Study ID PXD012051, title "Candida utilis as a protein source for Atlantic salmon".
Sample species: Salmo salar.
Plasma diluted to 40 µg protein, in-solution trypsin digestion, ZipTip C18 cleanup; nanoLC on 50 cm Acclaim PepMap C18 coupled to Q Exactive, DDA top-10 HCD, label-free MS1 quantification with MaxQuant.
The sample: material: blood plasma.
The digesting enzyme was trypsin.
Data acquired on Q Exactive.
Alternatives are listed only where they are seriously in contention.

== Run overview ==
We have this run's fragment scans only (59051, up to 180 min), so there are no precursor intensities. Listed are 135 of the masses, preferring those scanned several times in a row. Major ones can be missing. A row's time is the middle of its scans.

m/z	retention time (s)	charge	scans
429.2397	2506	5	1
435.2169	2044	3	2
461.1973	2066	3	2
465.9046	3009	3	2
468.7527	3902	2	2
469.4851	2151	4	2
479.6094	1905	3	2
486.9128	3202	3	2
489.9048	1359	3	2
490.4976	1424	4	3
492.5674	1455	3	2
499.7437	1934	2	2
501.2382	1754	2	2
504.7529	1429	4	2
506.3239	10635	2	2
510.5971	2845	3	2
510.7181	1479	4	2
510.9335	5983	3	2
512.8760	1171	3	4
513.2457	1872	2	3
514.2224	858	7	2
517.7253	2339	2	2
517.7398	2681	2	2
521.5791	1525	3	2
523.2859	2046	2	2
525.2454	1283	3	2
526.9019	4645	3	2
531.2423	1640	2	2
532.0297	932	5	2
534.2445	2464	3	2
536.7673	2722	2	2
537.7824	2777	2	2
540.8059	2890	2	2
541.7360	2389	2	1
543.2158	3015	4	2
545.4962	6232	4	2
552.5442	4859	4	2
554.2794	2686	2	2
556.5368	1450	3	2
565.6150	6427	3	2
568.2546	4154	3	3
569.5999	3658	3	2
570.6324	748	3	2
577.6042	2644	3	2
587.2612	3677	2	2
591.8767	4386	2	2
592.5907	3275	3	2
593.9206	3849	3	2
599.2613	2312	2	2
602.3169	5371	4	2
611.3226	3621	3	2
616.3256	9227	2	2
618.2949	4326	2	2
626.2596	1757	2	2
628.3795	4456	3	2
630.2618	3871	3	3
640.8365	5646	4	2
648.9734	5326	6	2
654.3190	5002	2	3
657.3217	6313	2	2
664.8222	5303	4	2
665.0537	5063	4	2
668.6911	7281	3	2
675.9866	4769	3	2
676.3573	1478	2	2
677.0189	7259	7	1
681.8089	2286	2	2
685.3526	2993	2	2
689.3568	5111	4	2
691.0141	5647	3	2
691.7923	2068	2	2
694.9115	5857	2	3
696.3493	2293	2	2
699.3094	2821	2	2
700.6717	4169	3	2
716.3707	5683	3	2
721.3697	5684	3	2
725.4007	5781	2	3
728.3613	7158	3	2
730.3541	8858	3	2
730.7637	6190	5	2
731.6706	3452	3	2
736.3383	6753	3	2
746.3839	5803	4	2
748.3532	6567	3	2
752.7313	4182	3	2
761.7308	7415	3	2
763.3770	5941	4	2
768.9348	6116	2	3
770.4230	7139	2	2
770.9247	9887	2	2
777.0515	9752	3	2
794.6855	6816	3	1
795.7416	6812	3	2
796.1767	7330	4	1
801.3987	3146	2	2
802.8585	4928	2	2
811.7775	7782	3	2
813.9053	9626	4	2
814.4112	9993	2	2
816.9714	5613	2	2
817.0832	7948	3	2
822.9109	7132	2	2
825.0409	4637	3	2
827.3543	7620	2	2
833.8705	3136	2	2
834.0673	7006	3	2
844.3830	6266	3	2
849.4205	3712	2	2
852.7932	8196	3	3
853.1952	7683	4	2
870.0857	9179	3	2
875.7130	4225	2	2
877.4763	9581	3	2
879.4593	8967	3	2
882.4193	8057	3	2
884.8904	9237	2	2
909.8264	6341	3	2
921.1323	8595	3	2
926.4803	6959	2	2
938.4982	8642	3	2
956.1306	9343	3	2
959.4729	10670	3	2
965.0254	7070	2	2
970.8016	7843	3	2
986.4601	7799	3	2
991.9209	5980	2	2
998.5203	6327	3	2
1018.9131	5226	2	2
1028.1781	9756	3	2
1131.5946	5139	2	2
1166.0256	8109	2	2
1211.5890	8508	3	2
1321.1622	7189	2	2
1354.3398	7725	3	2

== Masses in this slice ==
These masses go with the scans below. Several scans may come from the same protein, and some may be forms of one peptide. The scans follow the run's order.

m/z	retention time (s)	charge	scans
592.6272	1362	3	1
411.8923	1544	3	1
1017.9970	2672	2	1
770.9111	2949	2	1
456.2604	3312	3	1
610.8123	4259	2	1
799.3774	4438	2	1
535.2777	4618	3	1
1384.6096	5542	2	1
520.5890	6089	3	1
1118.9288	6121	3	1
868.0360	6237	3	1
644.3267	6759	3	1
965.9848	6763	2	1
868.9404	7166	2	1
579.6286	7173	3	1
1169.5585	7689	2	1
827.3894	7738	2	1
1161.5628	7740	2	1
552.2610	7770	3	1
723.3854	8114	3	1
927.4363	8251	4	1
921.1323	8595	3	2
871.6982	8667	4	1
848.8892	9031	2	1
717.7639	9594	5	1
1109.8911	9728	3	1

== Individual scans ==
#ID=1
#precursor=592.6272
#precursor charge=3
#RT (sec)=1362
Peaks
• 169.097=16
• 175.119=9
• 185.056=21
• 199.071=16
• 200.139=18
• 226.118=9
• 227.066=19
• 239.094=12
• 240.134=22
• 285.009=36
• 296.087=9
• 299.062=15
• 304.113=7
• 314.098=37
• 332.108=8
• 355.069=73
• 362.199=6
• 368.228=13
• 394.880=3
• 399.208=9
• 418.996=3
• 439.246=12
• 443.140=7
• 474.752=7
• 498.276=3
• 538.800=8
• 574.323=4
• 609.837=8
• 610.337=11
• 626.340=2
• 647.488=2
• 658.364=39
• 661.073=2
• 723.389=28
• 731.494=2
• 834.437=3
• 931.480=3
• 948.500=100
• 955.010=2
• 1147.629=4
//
Peak assignments:
int PA: 169.097
y1: 175.119
int AK: 200.139
int PQ: 226.118
b2-H2O: 227.066
int PAA: 240.134
a3: 304.113
b3-H2O: 314.098
b3: 332.108
y6^2: 362.199
int PAAK: 368.228
y3: 399.208
b4-H2O: 443.140
y8^2: 474.752
y4: 498.276
y9^2: 538.800
y10^2: 574.323
y11^2: 609.837
y11^2 isotope: 610.337
y5: 626.340
y12^2: 658.364
y6: 723.389
y8-NH3: 931.480
y8: 948.500
y10: 1147.629
Best match: (+42.01)-SDSEPAAKPQPQVSHR
Confidence: firm
Competing matches: none found

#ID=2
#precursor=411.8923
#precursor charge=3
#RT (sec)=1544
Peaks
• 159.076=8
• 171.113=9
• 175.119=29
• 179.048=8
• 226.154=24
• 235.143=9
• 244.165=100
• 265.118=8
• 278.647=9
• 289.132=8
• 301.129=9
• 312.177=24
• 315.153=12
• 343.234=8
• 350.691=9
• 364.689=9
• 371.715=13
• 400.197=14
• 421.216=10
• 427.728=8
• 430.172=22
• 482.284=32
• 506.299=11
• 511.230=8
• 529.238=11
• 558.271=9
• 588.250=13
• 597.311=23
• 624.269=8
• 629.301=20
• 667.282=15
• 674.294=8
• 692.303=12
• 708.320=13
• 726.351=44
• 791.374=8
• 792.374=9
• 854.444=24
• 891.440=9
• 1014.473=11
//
Peak assignments:
y2-H2O: 226.154
y2: 244.165
b5^2: 315.153
y3: 343.234
b6^2: 364.689
y6^2: 371.715
int YHV: 400.197
int EYH: 430.172
y4: 506.299
int EYHV: 529.238
b5: 629.301
b7: 891.440
Best match: AKEYHVYVPK
Confidence: firm
Competing matches: none found

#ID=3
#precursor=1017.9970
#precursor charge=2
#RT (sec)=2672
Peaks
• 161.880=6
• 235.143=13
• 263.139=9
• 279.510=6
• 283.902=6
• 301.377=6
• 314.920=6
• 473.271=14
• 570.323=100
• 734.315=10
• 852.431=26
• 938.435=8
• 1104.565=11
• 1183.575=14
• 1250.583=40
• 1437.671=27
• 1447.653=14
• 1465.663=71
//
Peak assignments:
a2: 235.143
b2: 263.139
y4: 473.271
y5: 570.323
b7: 852.431
y12: 1183.575
b11: 1250.583
a14: 1437.671
b14-H2O: 1447.653
b14: 1465.663
Best match: YVFQASRPGEDAGSPPQTK
Confidence: good
Competing matches: none found

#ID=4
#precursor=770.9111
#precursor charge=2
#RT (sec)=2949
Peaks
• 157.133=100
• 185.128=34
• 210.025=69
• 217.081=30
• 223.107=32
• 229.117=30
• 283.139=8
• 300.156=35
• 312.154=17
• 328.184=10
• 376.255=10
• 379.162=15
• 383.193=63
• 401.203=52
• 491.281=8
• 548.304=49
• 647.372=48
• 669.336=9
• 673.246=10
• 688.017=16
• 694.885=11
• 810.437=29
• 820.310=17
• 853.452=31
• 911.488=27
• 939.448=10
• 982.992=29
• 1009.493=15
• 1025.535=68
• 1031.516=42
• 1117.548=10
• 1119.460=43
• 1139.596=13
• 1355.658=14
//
Peak assignments:
a2: 157.133
b2: 185.128
int DT: 217.081
int ID: 229.117
b3: 300.156
y3: 376.255
int NTY: 379.162
b4-H2O: 383.193
b4: 401.203
y4: 491.281
y5: 548.304
y6: 647.372
y12-NH3^2: 669.336
y7: 810.437
y8: 911.488
y9: 1025.535
Best match: AIDTINTYVGDKTK at M+2
Confidence: firm
Competing matches: none found

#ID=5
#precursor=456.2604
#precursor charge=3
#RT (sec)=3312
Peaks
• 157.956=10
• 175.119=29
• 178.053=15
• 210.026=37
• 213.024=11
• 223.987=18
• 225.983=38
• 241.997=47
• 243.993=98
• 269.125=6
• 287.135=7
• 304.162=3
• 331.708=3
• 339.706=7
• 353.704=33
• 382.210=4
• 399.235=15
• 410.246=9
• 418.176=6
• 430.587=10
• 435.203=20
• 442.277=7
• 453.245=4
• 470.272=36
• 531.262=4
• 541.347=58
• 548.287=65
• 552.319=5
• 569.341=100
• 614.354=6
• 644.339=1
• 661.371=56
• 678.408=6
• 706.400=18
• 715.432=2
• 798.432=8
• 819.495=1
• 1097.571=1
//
Peak assignments:
y1: 175.119
y2-NH3: 287.135
y2: 304.162
b6^2: 353.704
b3-NH3: 382.210
b3: 399.235
b7^2: 410.246
y3-NH3: 418.176
y3: 435.203
a4: 442.277
b4-NH3: 453.245
b4: 470.272
y4-NH3: 531.262
a5: 541.347
y4: 548.287
b5-NH3: 552.319
b5: 569.341
y5-NH3: 644.339
y5: 661.371
a6: 678.408
b6: 706.400
y6: 798.432
y9: 1097.571
Best match: RIEAVHLLMER
Confidence: firm
Competing matches: none found

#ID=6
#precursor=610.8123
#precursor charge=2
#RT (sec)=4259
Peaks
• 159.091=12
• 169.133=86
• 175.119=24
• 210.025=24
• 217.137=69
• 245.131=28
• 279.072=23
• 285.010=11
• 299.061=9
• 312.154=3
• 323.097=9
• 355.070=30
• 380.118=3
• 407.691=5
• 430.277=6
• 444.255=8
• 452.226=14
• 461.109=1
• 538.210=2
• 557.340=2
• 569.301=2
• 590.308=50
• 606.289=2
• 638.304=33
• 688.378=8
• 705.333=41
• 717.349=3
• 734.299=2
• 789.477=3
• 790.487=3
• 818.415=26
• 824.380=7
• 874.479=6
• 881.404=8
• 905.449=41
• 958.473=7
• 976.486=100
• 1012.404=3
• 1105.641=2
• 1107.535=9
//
Peak assignments:
y1: 175.119
a2: 217.137
b2: 245.131
y4: 430.277
y5: 590.308
y6: 705.333
y7: 818.415
y8: 905.449
y9-H2O: 958.473
y9: 976.486
y10: 1107.535
Best match: LMASLDC(+57.02)AALR
Confidence: firm
Competing matches: none found

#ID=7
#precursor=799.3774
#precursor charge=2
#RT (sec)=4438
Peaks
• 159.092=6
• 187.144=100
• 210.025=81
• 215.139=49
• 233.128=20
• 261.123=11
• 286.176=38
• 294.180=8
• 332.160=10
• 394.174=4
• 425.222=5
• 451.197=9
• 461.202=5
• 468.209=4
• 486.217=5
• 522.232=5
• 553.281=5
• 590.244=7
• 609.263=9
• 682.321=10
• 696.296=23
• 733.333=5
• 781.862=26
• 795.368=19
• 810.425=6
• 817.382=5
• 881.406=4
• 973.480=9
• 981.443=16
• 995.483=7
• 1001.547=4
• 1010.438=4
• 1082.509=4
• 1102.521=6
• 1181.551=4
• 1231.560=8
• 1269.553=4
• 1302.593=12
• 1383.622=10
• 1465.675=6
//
Peak assignments:
imm. W: 159.092
a2: 187.144
b2: 215.139
y3: 394.174
y4: 451.197
b5-H2O: 486.217
y5: 522.232
y6: 609.263
y7: 696.296
y8: 795.368
y9: 981.443
y11: 1181.551
y13: 1383.622
Best match: TISDSLWVSSAGSC(+57.02)K
Confidence: firm
Competing matches: none found

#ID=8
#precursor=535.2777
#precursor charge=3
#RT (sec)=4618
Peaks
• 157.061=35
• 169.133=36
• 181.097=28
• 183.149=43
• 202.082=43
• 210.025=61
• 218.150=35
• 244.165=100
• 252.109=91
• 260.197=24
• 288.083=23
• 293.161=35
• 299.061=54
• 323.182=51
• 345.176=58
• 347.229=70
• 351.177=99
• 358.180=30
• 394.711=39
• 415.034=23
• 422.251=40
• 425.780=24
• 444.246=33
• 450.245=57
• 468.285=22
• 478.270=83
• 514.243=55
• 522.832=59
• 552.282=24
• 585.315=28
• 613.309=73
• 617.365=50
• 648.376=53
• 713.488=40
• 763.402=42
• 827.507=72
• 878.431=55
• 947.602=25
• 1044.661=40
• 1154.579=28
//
Peak assignments:
int GGH: 252.109
y2: 260.197
int DDG: 288.083
a4: 323.182
y3: 347.229
b4: 351.177
a5: 422.251
b5: 450.245
y4: 478.270
a6: 585.315
b6: 613.309
y6: 648.376
y7: 763.402
y8: 878.431
y10: 1154.579
Best match: VGGHVYIDDGLMSLK
Confidence: firm
Competing matches: none found

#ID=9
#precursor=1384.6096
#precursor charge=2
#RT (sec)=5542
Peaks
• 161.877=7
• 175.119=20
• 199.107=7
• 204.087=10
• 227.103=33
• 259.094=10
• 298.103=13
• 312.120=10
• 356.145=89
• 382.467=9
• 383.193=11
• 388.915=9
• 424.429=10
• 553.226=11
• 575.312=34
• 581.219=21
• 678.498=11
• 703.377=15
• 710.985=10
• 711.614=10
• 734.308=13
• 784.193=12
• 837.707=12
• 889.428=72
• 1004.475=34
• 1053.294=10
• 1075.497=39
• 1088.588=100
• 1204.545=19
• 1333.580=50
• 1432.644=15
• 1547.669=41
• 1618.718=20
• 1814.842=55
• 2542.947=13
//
Peak assignments:
y1: 175.119
int TP: 199.107
int PE: 227.103
int EE: 259.094
b3: 312.120
int PEE: 356.145
int PVAD: 383.193
y5: 575.312
b6-H2O: 581.219
y6: 703.377
y8: 889.428
y9: 1004.475
y10: 1075.497
y11: 1204.545
y12: 1333.580
y13: 1432.644
y14: 1547.669
y15: 1618.718
y17: 1814.842
Best match: (-17.03)-QAEEGTPEEPVADVEEADGEQGTLER
Confidence: firm
Competing matches: none found

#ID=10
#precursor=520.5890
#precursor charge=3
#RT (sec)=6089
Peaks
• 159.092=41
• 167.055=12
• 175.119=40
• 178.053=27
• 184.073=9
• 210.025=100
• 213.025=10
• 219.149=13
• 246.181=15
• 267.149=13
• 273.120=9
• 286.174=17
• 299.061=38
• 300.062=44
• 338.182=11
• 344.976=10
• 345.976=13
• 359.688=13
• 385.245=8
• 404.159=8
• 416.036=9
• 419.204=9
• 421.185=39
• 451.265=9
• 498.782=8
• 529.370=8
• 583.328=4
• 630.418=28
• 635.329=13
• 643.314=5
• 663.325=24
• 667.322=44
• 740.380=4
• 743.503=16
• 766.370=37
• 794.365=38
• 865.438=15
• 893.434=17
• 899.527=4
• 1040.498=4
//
Peak assignments:
y1: 175.119
y2-NH3: 273.120
y3-NH3: 404.159
b3: 419.204
y3: 421.185
a5: 635.329
b5: 663.325
y5: 667.322
a6: 766.370
b6: 794.365
a7: 865.438
b7: 893.434
b8: 1040.498
Best match: FDRPFMVFVMDR
Confidence: firm
Competing matches: none found

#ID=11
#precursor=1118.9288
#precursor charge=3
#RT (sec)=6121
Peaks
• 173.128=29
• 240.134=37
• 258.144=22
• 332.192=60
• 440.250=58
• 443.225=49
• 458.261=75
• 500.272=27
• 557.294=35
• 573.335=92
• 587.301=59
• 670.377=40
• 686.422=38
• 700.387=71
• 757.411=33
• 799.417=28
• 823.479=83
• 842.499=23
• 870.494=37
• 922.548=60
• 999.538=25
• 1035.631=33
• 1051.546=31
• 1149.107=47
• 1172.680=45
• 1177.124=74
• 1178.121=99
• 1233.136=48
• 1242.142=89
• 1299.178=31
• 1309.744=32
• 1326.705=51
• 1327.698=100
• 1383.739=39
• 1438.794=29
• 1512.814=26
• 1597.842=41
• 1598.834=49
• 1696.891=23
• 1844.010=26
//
Peak assignments: no assignments
Best match: no peptide assigned

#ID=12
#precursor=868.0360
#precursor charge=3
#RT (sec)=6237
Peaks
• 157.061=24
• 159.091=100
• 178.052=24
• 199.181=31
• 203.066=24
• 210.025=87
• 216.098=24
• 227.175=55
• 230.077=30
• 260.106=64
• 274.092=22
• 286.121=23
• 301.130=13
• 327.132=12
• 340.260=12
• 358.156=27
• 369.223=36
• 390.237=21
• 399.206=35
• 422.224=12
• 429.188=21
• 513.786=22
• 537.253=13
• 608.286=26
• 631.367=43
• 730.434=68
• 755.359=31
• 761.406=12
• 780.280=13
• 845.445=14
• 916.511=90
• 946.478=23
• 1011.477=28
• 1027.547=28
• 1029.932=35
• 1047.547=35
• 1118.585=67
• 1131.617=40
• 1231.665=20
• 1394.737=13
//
Peak assignments:
imm. W: 159.091
b2: 203.066
y8-H2O^2: 513.786
y5: 631.367
y6: 730.434
y7: 916.511
y17-H2O^2: 1011.477
y8-NH3: 1027.547
y9: 1131.617
Best match: SDNDESC(+57.02)KSSDDESQWVEELLK at M+2
Confidence: tentative
Competing matches: SDN(+0.98)DESC(+57.02)KSSDDESQWVEELLK at M+1 (speculative)
The extra dalton could be deamidation or an isotope peak.

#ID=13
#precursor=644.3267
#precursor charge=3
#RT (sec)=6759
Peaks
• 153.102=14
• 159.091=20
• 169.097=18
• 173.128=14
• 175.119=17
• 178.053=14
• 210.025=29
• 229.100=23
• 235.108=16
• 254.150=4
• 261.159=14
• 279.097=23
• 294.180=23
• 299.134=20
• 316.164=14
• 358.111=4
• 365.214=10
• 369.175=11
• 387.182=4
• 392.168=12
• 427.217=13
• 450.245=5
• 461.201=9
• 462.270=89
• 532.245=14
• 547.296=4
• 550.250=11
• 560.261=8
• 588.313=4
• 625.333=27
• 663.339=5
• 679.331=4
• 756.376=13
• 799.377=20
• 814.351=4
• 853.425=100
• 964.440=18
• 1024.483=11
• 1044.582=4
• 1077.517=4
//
Peak assignments:
int PA: 169.097
int PM: 229.100
b2: 279.097
y2: 294.180
int PAF: 316.164
y3: 365.214
y7^2: 427.217
y4: 462.270
b5-H2O: 532.245
b5: 550.250
y5: 625.333
b6: 663.339
y6: 756.376
y7: 853.425
Best match: YDASLITNTVPMYPAFK
Confidence: firm
Competing matches: none found

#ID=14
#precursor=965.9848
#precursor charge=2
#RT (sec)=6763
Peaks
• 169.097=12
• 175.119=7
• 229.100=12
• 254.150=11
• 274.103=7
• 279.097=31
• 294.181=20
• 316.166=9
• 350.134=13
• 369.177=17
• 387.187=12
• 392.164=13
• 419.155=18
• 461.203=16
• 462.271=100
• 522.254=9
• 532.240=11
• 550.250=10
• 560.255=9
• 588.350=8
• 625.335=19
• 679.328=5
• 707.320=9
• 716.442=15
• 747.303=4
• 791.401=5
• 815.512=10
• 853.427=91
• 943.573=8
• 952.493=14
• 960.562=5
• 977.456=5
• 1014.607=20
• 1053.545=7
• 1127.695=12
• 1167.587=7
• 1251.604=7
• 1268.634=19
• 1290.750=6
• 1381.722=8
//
Same neutral mass as scan 13, in a different charge state and at about the same time. The peaks in common include that scan's b2, b5, y2, y4, y5 and y7.
Peak assignments:
int PA: 169.097
int PM: 229.100
int DAS: 274.103
b2: 279.097
y2: 294.181
int PAF: 316.166
b3: 350.134
int DASL: 387.187
int PMY: 392.164
b4-H2O: 419.155
y4: 462.271
a5: 522.254
b5-H2O: 532.240
b5: 550.250
int PMYPA: 560.255
y5: 625.335
int PMYPAF: 707.320
y7: 853.427
y8: 952.493
y9: 1053.545
y10: 1167.587
y11-NH3: 1251.604
y11: 1268.634
y12: 1381.722
Best match: YDASLITNTVPMYPAFK
Confidence: firm
Competing matches: none found

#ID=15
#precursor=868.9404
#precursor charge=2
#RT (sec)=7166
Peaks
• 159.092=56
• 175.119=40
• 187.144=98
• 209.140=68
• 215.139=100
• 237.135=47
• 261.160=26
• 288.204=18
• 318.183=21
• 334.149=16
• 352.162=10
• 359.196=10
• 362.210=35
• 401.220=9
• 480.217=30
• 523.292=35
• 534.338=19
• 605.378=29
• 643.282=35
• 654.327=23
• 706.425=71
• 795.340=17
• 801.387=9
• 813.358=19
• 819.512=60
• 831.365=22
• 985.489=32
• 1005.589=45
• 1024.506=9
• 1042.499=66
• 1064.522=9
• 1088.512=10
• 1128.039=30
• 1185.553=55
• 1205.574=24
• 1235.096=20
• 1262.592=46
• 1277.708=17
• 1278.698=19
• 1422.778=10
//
Peak assignments:
a2: 187.144
b2: 215.139
int FLG: 318.183
y3-NH3: 359.196
b3: 362.210
y4: 523.292
y5: 654.327
y6: 801.387
y8: 985.489
y9-H2O: 1024.506
y9: 1042.499
y10: 1205.574
y11: 1262.592
Best match: TIFLGYGPSFMFQTK
Confidence: firm
Competing matches: none found

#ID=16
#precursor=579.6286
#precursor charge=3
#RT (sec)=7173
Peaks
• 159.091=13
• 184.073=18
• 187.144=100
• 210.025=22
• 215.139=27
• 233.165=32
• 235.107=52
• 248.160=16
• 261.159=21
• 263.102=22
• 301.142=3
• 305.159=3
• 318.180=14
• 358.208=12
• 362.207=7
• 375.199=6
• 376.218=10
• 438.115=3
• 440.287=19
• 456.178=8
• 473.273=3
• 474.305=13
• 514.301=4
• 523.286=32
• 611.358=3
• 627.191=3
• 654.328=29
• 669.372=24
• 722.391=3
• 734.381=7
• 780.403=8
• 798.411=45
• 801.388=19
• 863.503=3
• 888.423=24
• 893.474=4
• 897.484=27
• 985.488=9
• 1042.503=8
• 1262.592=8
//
The same neutral mass as scan 15, in a different charge state and at about the same time. Recurring here: scan 15's b2, b3, y4, y5, y6, y8, y9 and y11.
Peak assignments:
a2: 187.144
b2: 215.139
int IF-CO: 233.165
int SF: 235.107
y2: 248.160
int IF: 261.159
int FLG: 318.180
y3-H2O: 358.208
b3: 362.207
y3: 376.218
b5-H2O: 514.301
y4: 523.286
y5: 654.328
b7-H2O: 734.381
y6: 801.388
y7: 888.423
y8: 985.488
y9: 1042.503
y11: 1262.592
Best match: TIFLGYGPSFMFQTK
Confidence: firm
Competing matches: none found

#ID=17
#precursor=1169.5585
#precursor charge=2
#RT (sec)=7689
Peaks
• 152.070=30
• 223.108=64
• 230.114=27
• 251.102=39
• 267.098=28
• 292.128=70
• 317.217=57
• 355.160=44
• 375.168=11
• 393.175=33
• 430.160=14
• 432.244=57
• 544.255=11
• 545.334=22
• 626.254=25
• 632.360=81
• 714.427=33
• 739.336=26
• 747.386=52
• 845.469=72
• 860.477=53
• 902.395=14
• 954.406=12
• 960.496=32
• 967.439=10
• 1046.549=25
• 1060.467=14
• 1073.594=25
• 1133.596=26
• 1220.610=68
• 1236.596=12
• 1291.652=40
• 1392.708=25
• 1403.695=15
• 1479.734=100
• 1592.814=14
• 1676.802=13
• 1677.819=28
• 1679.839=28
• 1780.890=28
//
Peak assignments: no assignments
Best match: unassigned

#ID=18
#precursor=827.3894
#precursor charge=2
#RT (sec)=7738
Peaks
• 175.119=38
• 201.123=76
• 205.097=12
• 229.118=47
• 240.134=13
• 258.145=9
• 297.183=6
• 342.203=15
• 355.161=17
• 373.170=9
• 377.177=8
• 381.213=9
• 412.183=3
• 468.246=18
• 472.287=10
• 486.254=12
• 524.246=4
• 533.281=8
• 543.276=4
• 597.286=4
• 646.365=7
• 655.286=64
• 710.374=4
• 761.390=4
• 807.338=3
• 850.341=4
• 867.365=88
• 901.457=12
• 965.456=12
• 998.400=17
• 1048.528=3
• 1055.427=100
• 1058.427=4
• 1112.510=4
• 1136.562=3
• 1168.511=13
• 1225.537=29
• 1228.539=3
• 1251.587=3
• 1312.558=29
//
Peak assignments:
y1: 175.119
a2: 201.123
b2: 229.118
int LSG-H2O: 240.134
int LSG: 258.145
b3: 342.203
y3: 377.177
b5-H2O: 468.246
b5: 486.254
y4: 524.246
y5: 655.286
y7-NH3: 850.341
y7: 867.365
y8: 998.400
y9: 1055.427
b11-H2O: 1112.510
y10: 1168.511
y11: 1225.537
y12: 1312.558
Best match: DILSGIGMPDMFSDR
Confidence: good
Competing matches: none found

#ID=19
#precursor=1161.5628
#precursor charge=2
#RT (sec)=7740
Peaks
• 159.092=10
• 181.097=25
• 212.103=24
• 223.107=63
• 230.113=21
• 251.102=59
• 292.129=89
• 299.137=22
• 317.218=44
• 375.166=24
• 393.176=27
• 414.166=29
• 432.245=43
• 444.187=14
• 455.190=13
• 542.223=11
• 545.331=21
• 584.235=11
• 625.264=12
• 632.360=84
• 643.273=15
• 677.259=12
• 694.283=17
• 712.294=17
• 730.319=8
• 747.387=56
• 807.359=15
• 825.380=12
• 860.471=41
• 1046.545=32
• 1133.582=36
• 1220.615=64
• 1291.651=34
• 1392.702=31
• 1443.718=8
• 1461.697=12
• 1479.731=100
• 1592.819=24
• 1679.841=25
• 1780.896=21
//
Peak assignments:
imm. W: 159.092
int QT-H2O: 212.103
a2: 223.107
int QT: 230.113
b2: 251.102
int YQ: 292.129
y3: 317.218
int YQT-H2O: 375.166
int YQT: 393.176
b3: 414.166
y4: 432.245
int YYQ: 455.190
b4: 542.223
y5: 545.331
b5-H2O: 625.264
y6: 632.360
b5: 643.273
b6-H2O: 712.294
y7: 747.387
b7-H2O: 825.380
y8: 860.471
y9: 1046.545
y10: 1133.582
y11: 1220.615
y12: 1291.651
y13: 1392.702
y14: 1479.731
y15: 1592.819
y16: 1679.841
y17: 1780.896
Best match: SYYQTSISTASSWLDSIDGLK
Confidence: firm
Competing matches: none found

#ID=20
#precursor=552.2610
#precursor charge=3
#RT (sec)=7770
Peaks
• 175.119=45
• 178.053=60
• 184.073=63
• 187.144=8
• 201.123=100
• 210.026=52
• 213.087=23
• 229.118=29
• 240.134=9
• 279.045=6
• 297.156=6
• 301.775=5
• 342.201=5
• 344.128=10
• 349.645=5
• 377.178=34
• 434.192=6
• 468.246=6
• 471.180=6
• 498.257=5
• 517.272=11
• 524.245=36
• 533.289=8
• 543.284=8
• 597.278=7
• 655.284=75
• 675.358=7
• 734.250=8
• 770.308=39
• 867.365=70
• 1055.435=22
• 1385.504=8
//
Peak assignments:
y1: 175.119
a2: 201.123
int PD: 213.087
b2: 229.118
b3: 342.201
int MPD: 344.128
y3: 377.178
y7^2: 434.192
b5-H2O: 468.246
y4: 524.245
y5: 655.284
y6: 770.308
y7: 867.365
y9: 1055.435
Best match: DILSGIGMPDMFSDR at M+1
Confidence: firm
Competing matches: none found

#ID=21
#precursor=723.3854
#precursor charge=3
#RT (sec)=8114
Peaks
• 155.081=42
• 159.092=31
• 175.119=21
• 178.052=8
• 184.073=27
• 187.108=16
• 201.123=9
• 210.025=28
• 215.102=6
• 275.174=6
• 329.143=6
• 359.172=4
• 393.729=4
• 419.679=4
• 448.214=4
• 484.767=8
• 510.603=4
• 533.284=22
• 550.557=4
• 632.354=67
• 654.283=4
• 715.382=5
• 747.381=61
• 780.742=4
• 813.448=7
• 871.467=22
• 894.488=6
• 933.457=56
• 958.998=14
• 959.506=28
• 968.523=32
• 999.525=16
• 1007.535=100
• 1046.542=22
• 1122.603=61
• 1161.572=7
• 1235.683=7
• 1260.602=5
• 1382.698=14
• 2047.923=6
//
Peak assignments:
b2: 155.081
imm. W: 159.092
y1: 175.119
int DV-CO: 187.108
int DV: 215.102
int DVN: 329.143
int NML: 359.172
y4: 533.284
y5: 632.354
y6: 747.381
b8: 894.488
y7: 933.457
y15^2: 958.998
y15^2 isotope: 959.506
y16^2: 1007.535
y8: 1046.542
b10: 1122.603
y9: 1161.572
b11: 1235.683
Best match: GPPPLREFLDIWDVNMLR
Confidence: firm
Competing matches: none found

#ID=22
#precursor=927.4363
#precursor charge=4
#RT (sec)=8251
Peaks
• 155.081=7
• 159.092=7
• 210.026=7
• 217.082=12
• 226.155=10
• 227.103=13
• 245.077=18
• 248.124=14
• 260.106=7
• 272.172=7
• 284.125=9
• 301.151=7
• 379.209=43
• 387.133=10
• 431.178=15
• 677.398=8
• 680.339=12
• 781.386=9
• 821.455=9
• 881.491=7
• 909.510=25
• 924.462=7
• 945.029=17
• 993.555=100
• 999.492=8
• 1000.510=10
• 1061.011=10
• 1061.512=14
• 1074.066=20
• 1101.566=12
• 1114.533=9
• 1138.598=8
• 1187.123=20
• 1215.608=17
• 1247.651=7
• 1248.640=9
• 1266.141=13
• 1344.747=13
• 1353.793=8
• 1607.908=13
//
Peak assignments: no assignments
Best match: no confident match

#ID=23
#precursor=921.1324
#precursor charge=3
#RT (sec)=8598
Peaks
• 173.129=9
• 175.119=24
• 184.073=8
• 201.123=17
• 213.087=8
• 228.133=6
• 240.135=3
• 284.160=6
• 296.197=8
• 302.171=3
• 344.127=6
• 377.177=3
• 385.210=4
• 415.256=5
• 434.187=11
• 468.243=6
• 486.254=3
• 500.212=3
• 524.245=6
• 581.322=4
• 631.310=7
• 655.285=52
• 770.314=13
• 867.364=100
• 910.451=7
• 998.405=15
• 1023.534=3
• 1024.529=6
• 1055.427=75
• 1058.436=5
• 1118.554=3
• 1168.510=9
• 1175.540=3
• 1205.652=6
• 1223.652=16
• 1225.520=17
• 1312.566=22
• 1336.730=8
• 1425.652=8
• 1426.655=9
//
Against scan 18, the neutral mass is about 1107.61 Da heavier. Shared peaks include that scan's y3, y4, y5, y7, y8, y9, y10 and y12. Shifted by that mass: scan 18's b2 to 1336.730 (b12 here).
Peak assignments:
a2: 173.129
y1: 175.119
b2: 201.123
int PD: 213.087
int GIG: 228.133
int SIT-H2O: 284.160
b3-H2O: 296.197
int SIT: 302.171
int MPD: 344.127
y3: 377.177
b4: 415.256
y7^2: 434.187
y4: 524.245
y5: 655.285
y6: 770.314
y7: 867.364
y8: 998.405
y9: 1055.427
y10: 1168.510
b11: 1223.652
y12: 1312.566
b12: 1336.730
y13: 1425.652
y13 isotope: 1426.655
Best match: LSITTTYSLKDILSGIGMPDMFSDR
Confidence: firm
Competing matches: none found

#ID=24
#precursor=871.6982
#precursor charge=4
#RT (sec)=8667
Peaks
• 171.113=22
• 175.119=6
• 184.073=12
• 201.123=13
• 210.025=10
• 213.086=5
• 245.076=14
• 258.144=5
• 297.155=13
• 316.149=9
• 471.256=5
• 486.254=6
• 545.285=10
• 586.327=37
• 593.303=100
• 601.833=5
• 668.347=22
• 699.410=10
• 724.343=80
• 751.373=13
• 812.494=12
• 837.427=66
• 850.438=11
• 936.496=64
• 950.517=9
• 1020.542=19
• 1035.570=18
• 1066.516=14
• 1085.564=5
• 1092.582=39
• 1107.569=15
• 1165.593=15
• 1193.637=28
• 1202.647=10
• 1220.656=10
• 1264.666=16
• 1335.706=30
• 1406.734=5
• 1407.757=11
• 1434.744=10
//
Peak assignments:
b2: 171.113
y1: 175.119
int SL: 201.123
int DE: 245.076
int AVS: 258.144
y5^2: 297.155
int VSE: 316.149
b5: 486.254
b11-H2O^2: 545.285
y5: 593.303
b12-H2O^2: 601.833
b13^2: 668.347
y6: 724.343
y7: 837.427
y8: 936.496
b10: 1020.542
y9: 1035.570
b22-NH3^2: 1066.516
y10: 1092.582
b11: 1107.569
y11: 1193.637
b12-H2O: 1202.647
b12: 1220.656
y12: 1264.666
y14: 1406.734
b14: 1434.744
Best match: VAVSEVVHQASLDVDEAGVTAAAATGVVLMPFSSR
Confidence: firm
Competing matches: none found

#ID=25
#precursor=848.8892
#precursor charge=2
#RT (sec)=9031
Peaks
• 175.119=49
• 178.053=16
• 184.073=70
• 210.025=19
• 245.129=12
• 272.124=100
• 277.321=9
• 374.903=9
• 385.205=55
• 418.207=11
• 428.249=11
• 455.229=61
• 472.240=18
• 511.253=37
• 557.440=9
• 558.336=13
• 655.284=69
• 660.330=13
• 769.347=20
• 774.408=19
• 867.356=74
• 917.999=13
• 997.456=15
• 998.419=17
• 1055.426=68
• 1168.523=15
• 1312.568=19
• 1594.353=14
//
Against scan 18, the neutral mass is about 43.00 Da heavier. Shared peaks include scan 18's y1, y5, y7, y8, y9, y10 and y12. Moved by the same mass: scan 18's b2 to 272.124, b3 to 385.205.
Peak assignments:
y1: 175.119
b2: 272.124
b3: 385.205
b4: 472.240
b5-H2O: 511.253
y5: 655.284
y7: 867.356
y8: 998.419
y9: 1055.426
y10: 1168.523
y12: 1312.568
Best match: (+43.01)-DILSGIGMPDMFSDR
Confidence: good
Competing matches: none found

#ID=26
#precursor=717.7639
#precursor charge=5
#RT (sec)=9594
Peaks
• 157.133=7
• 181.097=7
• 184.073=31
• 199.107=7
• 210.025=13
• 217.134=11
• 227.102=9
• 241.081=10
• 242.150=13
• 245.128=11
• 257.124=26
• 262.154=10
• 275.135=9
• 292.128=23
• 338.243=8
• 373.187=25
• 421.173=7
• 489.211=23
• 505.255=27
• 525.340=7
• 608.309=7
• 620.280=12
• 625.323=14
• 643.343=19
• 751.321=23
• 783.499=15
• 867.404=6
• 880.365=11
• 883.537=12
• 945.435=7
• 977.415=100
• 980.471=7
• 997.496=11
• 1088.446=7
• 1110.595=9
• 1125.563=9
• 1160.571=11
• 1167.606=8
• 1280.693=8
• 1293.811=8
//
Peak assignments:
y2-H2O: 257.124
y2: 275.135
y3-NH3: 421.173
b6-H2O: 625.323
b6: 643.343
b11: 1160.571
Best match: EKATNVLSDTTVAAMTYAGILQDQVYHILYQQ
Confidence: tentative
Competing matches: none found

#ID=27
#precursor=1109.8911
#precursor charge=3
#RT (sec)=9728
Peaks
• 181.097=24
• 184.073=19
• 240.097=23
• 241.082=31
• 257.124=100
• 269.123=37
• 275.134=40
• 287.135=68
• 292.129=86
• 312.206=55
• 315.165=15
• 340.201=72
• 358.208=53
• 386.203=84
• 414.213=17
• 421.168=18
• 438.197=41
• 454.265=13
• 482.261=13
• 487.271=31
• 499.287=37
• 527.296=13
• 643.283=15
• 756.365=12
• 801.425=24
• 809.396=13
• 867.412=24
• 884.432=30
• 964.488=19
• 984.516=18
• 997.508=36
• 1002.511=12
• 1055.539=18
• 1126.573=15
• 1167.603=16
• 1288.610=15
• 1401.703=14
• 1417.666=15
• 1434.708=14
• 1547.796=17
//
Peak assignments:
y2-H2O: 257.124
b3-H2O: 269.123
y2: 275.134
b3: 287.135
int YQ: 292.129
int TNV: 315.165
a4: 358.208
b4: 386.203
int YHI: 414.213
y3-NH3: 421.168
y3: 438.197
b5-NH3: 482.261
b5: 499.287
int YHIL: 527.296
y6: 801.425
y7: 964.488
b10: 1002.511
b11-H2O: 1055.539
b12-H2O: 1126.573
y11-NH3: 1417.666
y11: 1434.708
y12: 1547.796
Best match: ATNVLSDTTVAAMTYAGILQDQVYHILYQQ
Confidence: good
Competing matches: none found

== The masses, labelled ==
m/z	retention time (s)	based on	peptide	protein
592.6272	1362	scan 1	(+42.01)-SDSEPAAKPQPQVSHR	F13A
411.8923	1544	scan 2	AKEYHVYVPK	Thyroxine-binding globulin (A0A1S3PJY5)
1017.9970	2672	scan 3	YVFQASRPGEDAGSPPQTK	enpp2l
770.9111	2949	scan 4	AIDTINTYVGDKTK at M+2	Thyroxine-binding globulin (A0A1S3PJY5)
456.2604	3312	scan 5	RIEAVHLLMER	a variant or close relative of enpp2l
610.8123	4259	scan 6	LMASLDC(+57.02)AALR	F13A
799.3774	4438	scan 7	TISDSLWVSSAGSC(+57.02)K	enpp2l
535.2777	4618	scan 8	VGGHVYIDDGLMSLK	Pyruvate kinase (B5DGU1)
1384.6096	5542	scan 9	(-17.03)-QAEEGTPEEPVADVEEADGEQGTLER	Apolipoprotein C-II (A0A1S3RXS9)
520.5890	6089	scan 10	FDRPFMVFVMDR	Thyroxine-binding globulin (A0A1S3PJY5)
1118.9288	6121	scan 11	unlabelled	-
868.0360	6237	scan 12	SDNDESC(+57.02)KSSDDESQWVEELLK at M+2 (uncertain)	enpp2l, if the peptide is right
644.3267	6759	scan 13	YDASLITNTVPMYPAFK	enpp2l
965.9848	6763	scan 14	YDASLITNTVPMYPAFK	enpp2l
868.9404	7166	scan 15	TIFLGYGPSFMFQTK	enpp2l
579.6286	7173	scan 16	TIFLGYGPSFMFQTK	enpp2l
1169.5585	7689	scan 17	unlabelled	-
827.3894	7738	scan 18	DILSGIGMPDMFSDR	Thyroxine-binding globulin (A0A1S3PJY5)
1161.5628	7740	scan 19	SYYQTSISTASSWLDSIDGLK	Apolipoprotein C-II (A0A1S3RXS9)
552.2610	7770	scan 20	DILSGIGMPDMFSDR at M+1	Thyroxine-binding globulin (A0A1S3PJY5)
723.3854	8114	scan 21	GPPPLREFLDIWDVNMLR	F13A
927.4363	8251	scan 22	unlabelled	-
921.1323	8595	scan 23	LSITTTYSLKDILSGIGMPDMFSDR	Thyroxine-binding globulin (A0A1S3PJY5)
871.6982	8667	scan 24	VAVSEVVHQASLDVDEAGVTAAAATGVVLMPFSSR	Thyroxine-binding globulin (A0A1S3PJY5)
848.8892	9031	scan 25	(+43.01)-DILSGIGMPDMFSDR	Thyroxine-binding globulin (A0A1S3PJY5)
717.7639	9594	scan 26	EKATNVLSDTTVAAMTYAGILQDQVYHILYQQ (uncertain)	Apolipoprotein C-II (A0A1S3RXS9), if the peptide is right
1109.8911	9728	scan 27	ATNVLSDTTVAAMTYAGILQDQVYHILYQQ	Apolipoprotein C-II (A0A1S3RXS9)

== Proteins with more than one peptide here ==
- Scans 1, 6 and 21: 3 peptides of protein-glutamine gamma-glutamyltransferase (F13A, C0H9Z9). These scans cover residues 2-17, 46-63 and 710-720 of its 732 residues.
- Scans 2, 4, 10, 18, 20, 23, 24 and 25: 6 peptides of Thyroxine-binding globulin (LOC106585699, A0A1S3PJY5). These scans cover residues 257-270, 384-418, 430-464 and 471-482 of its 499 residues.
- Scans 3, 5, 7, 13, 14, 15 and 16: 5 peptides of Ectonucleotide pyrophosphatase/phosphodiesterase family member 2 (enpp2l, A0ABM3E2E4) or of its close relatives. Scan 12 may belong here too.
- Scans 9, 19 and 27: 3 peptides of Apolipoprotein C-II (LOC106605686, A0A1S3RXS9). These scans cover residues 95-120, 127-147 and 152-181 of its 181 residues. Scan 26 may belong here too.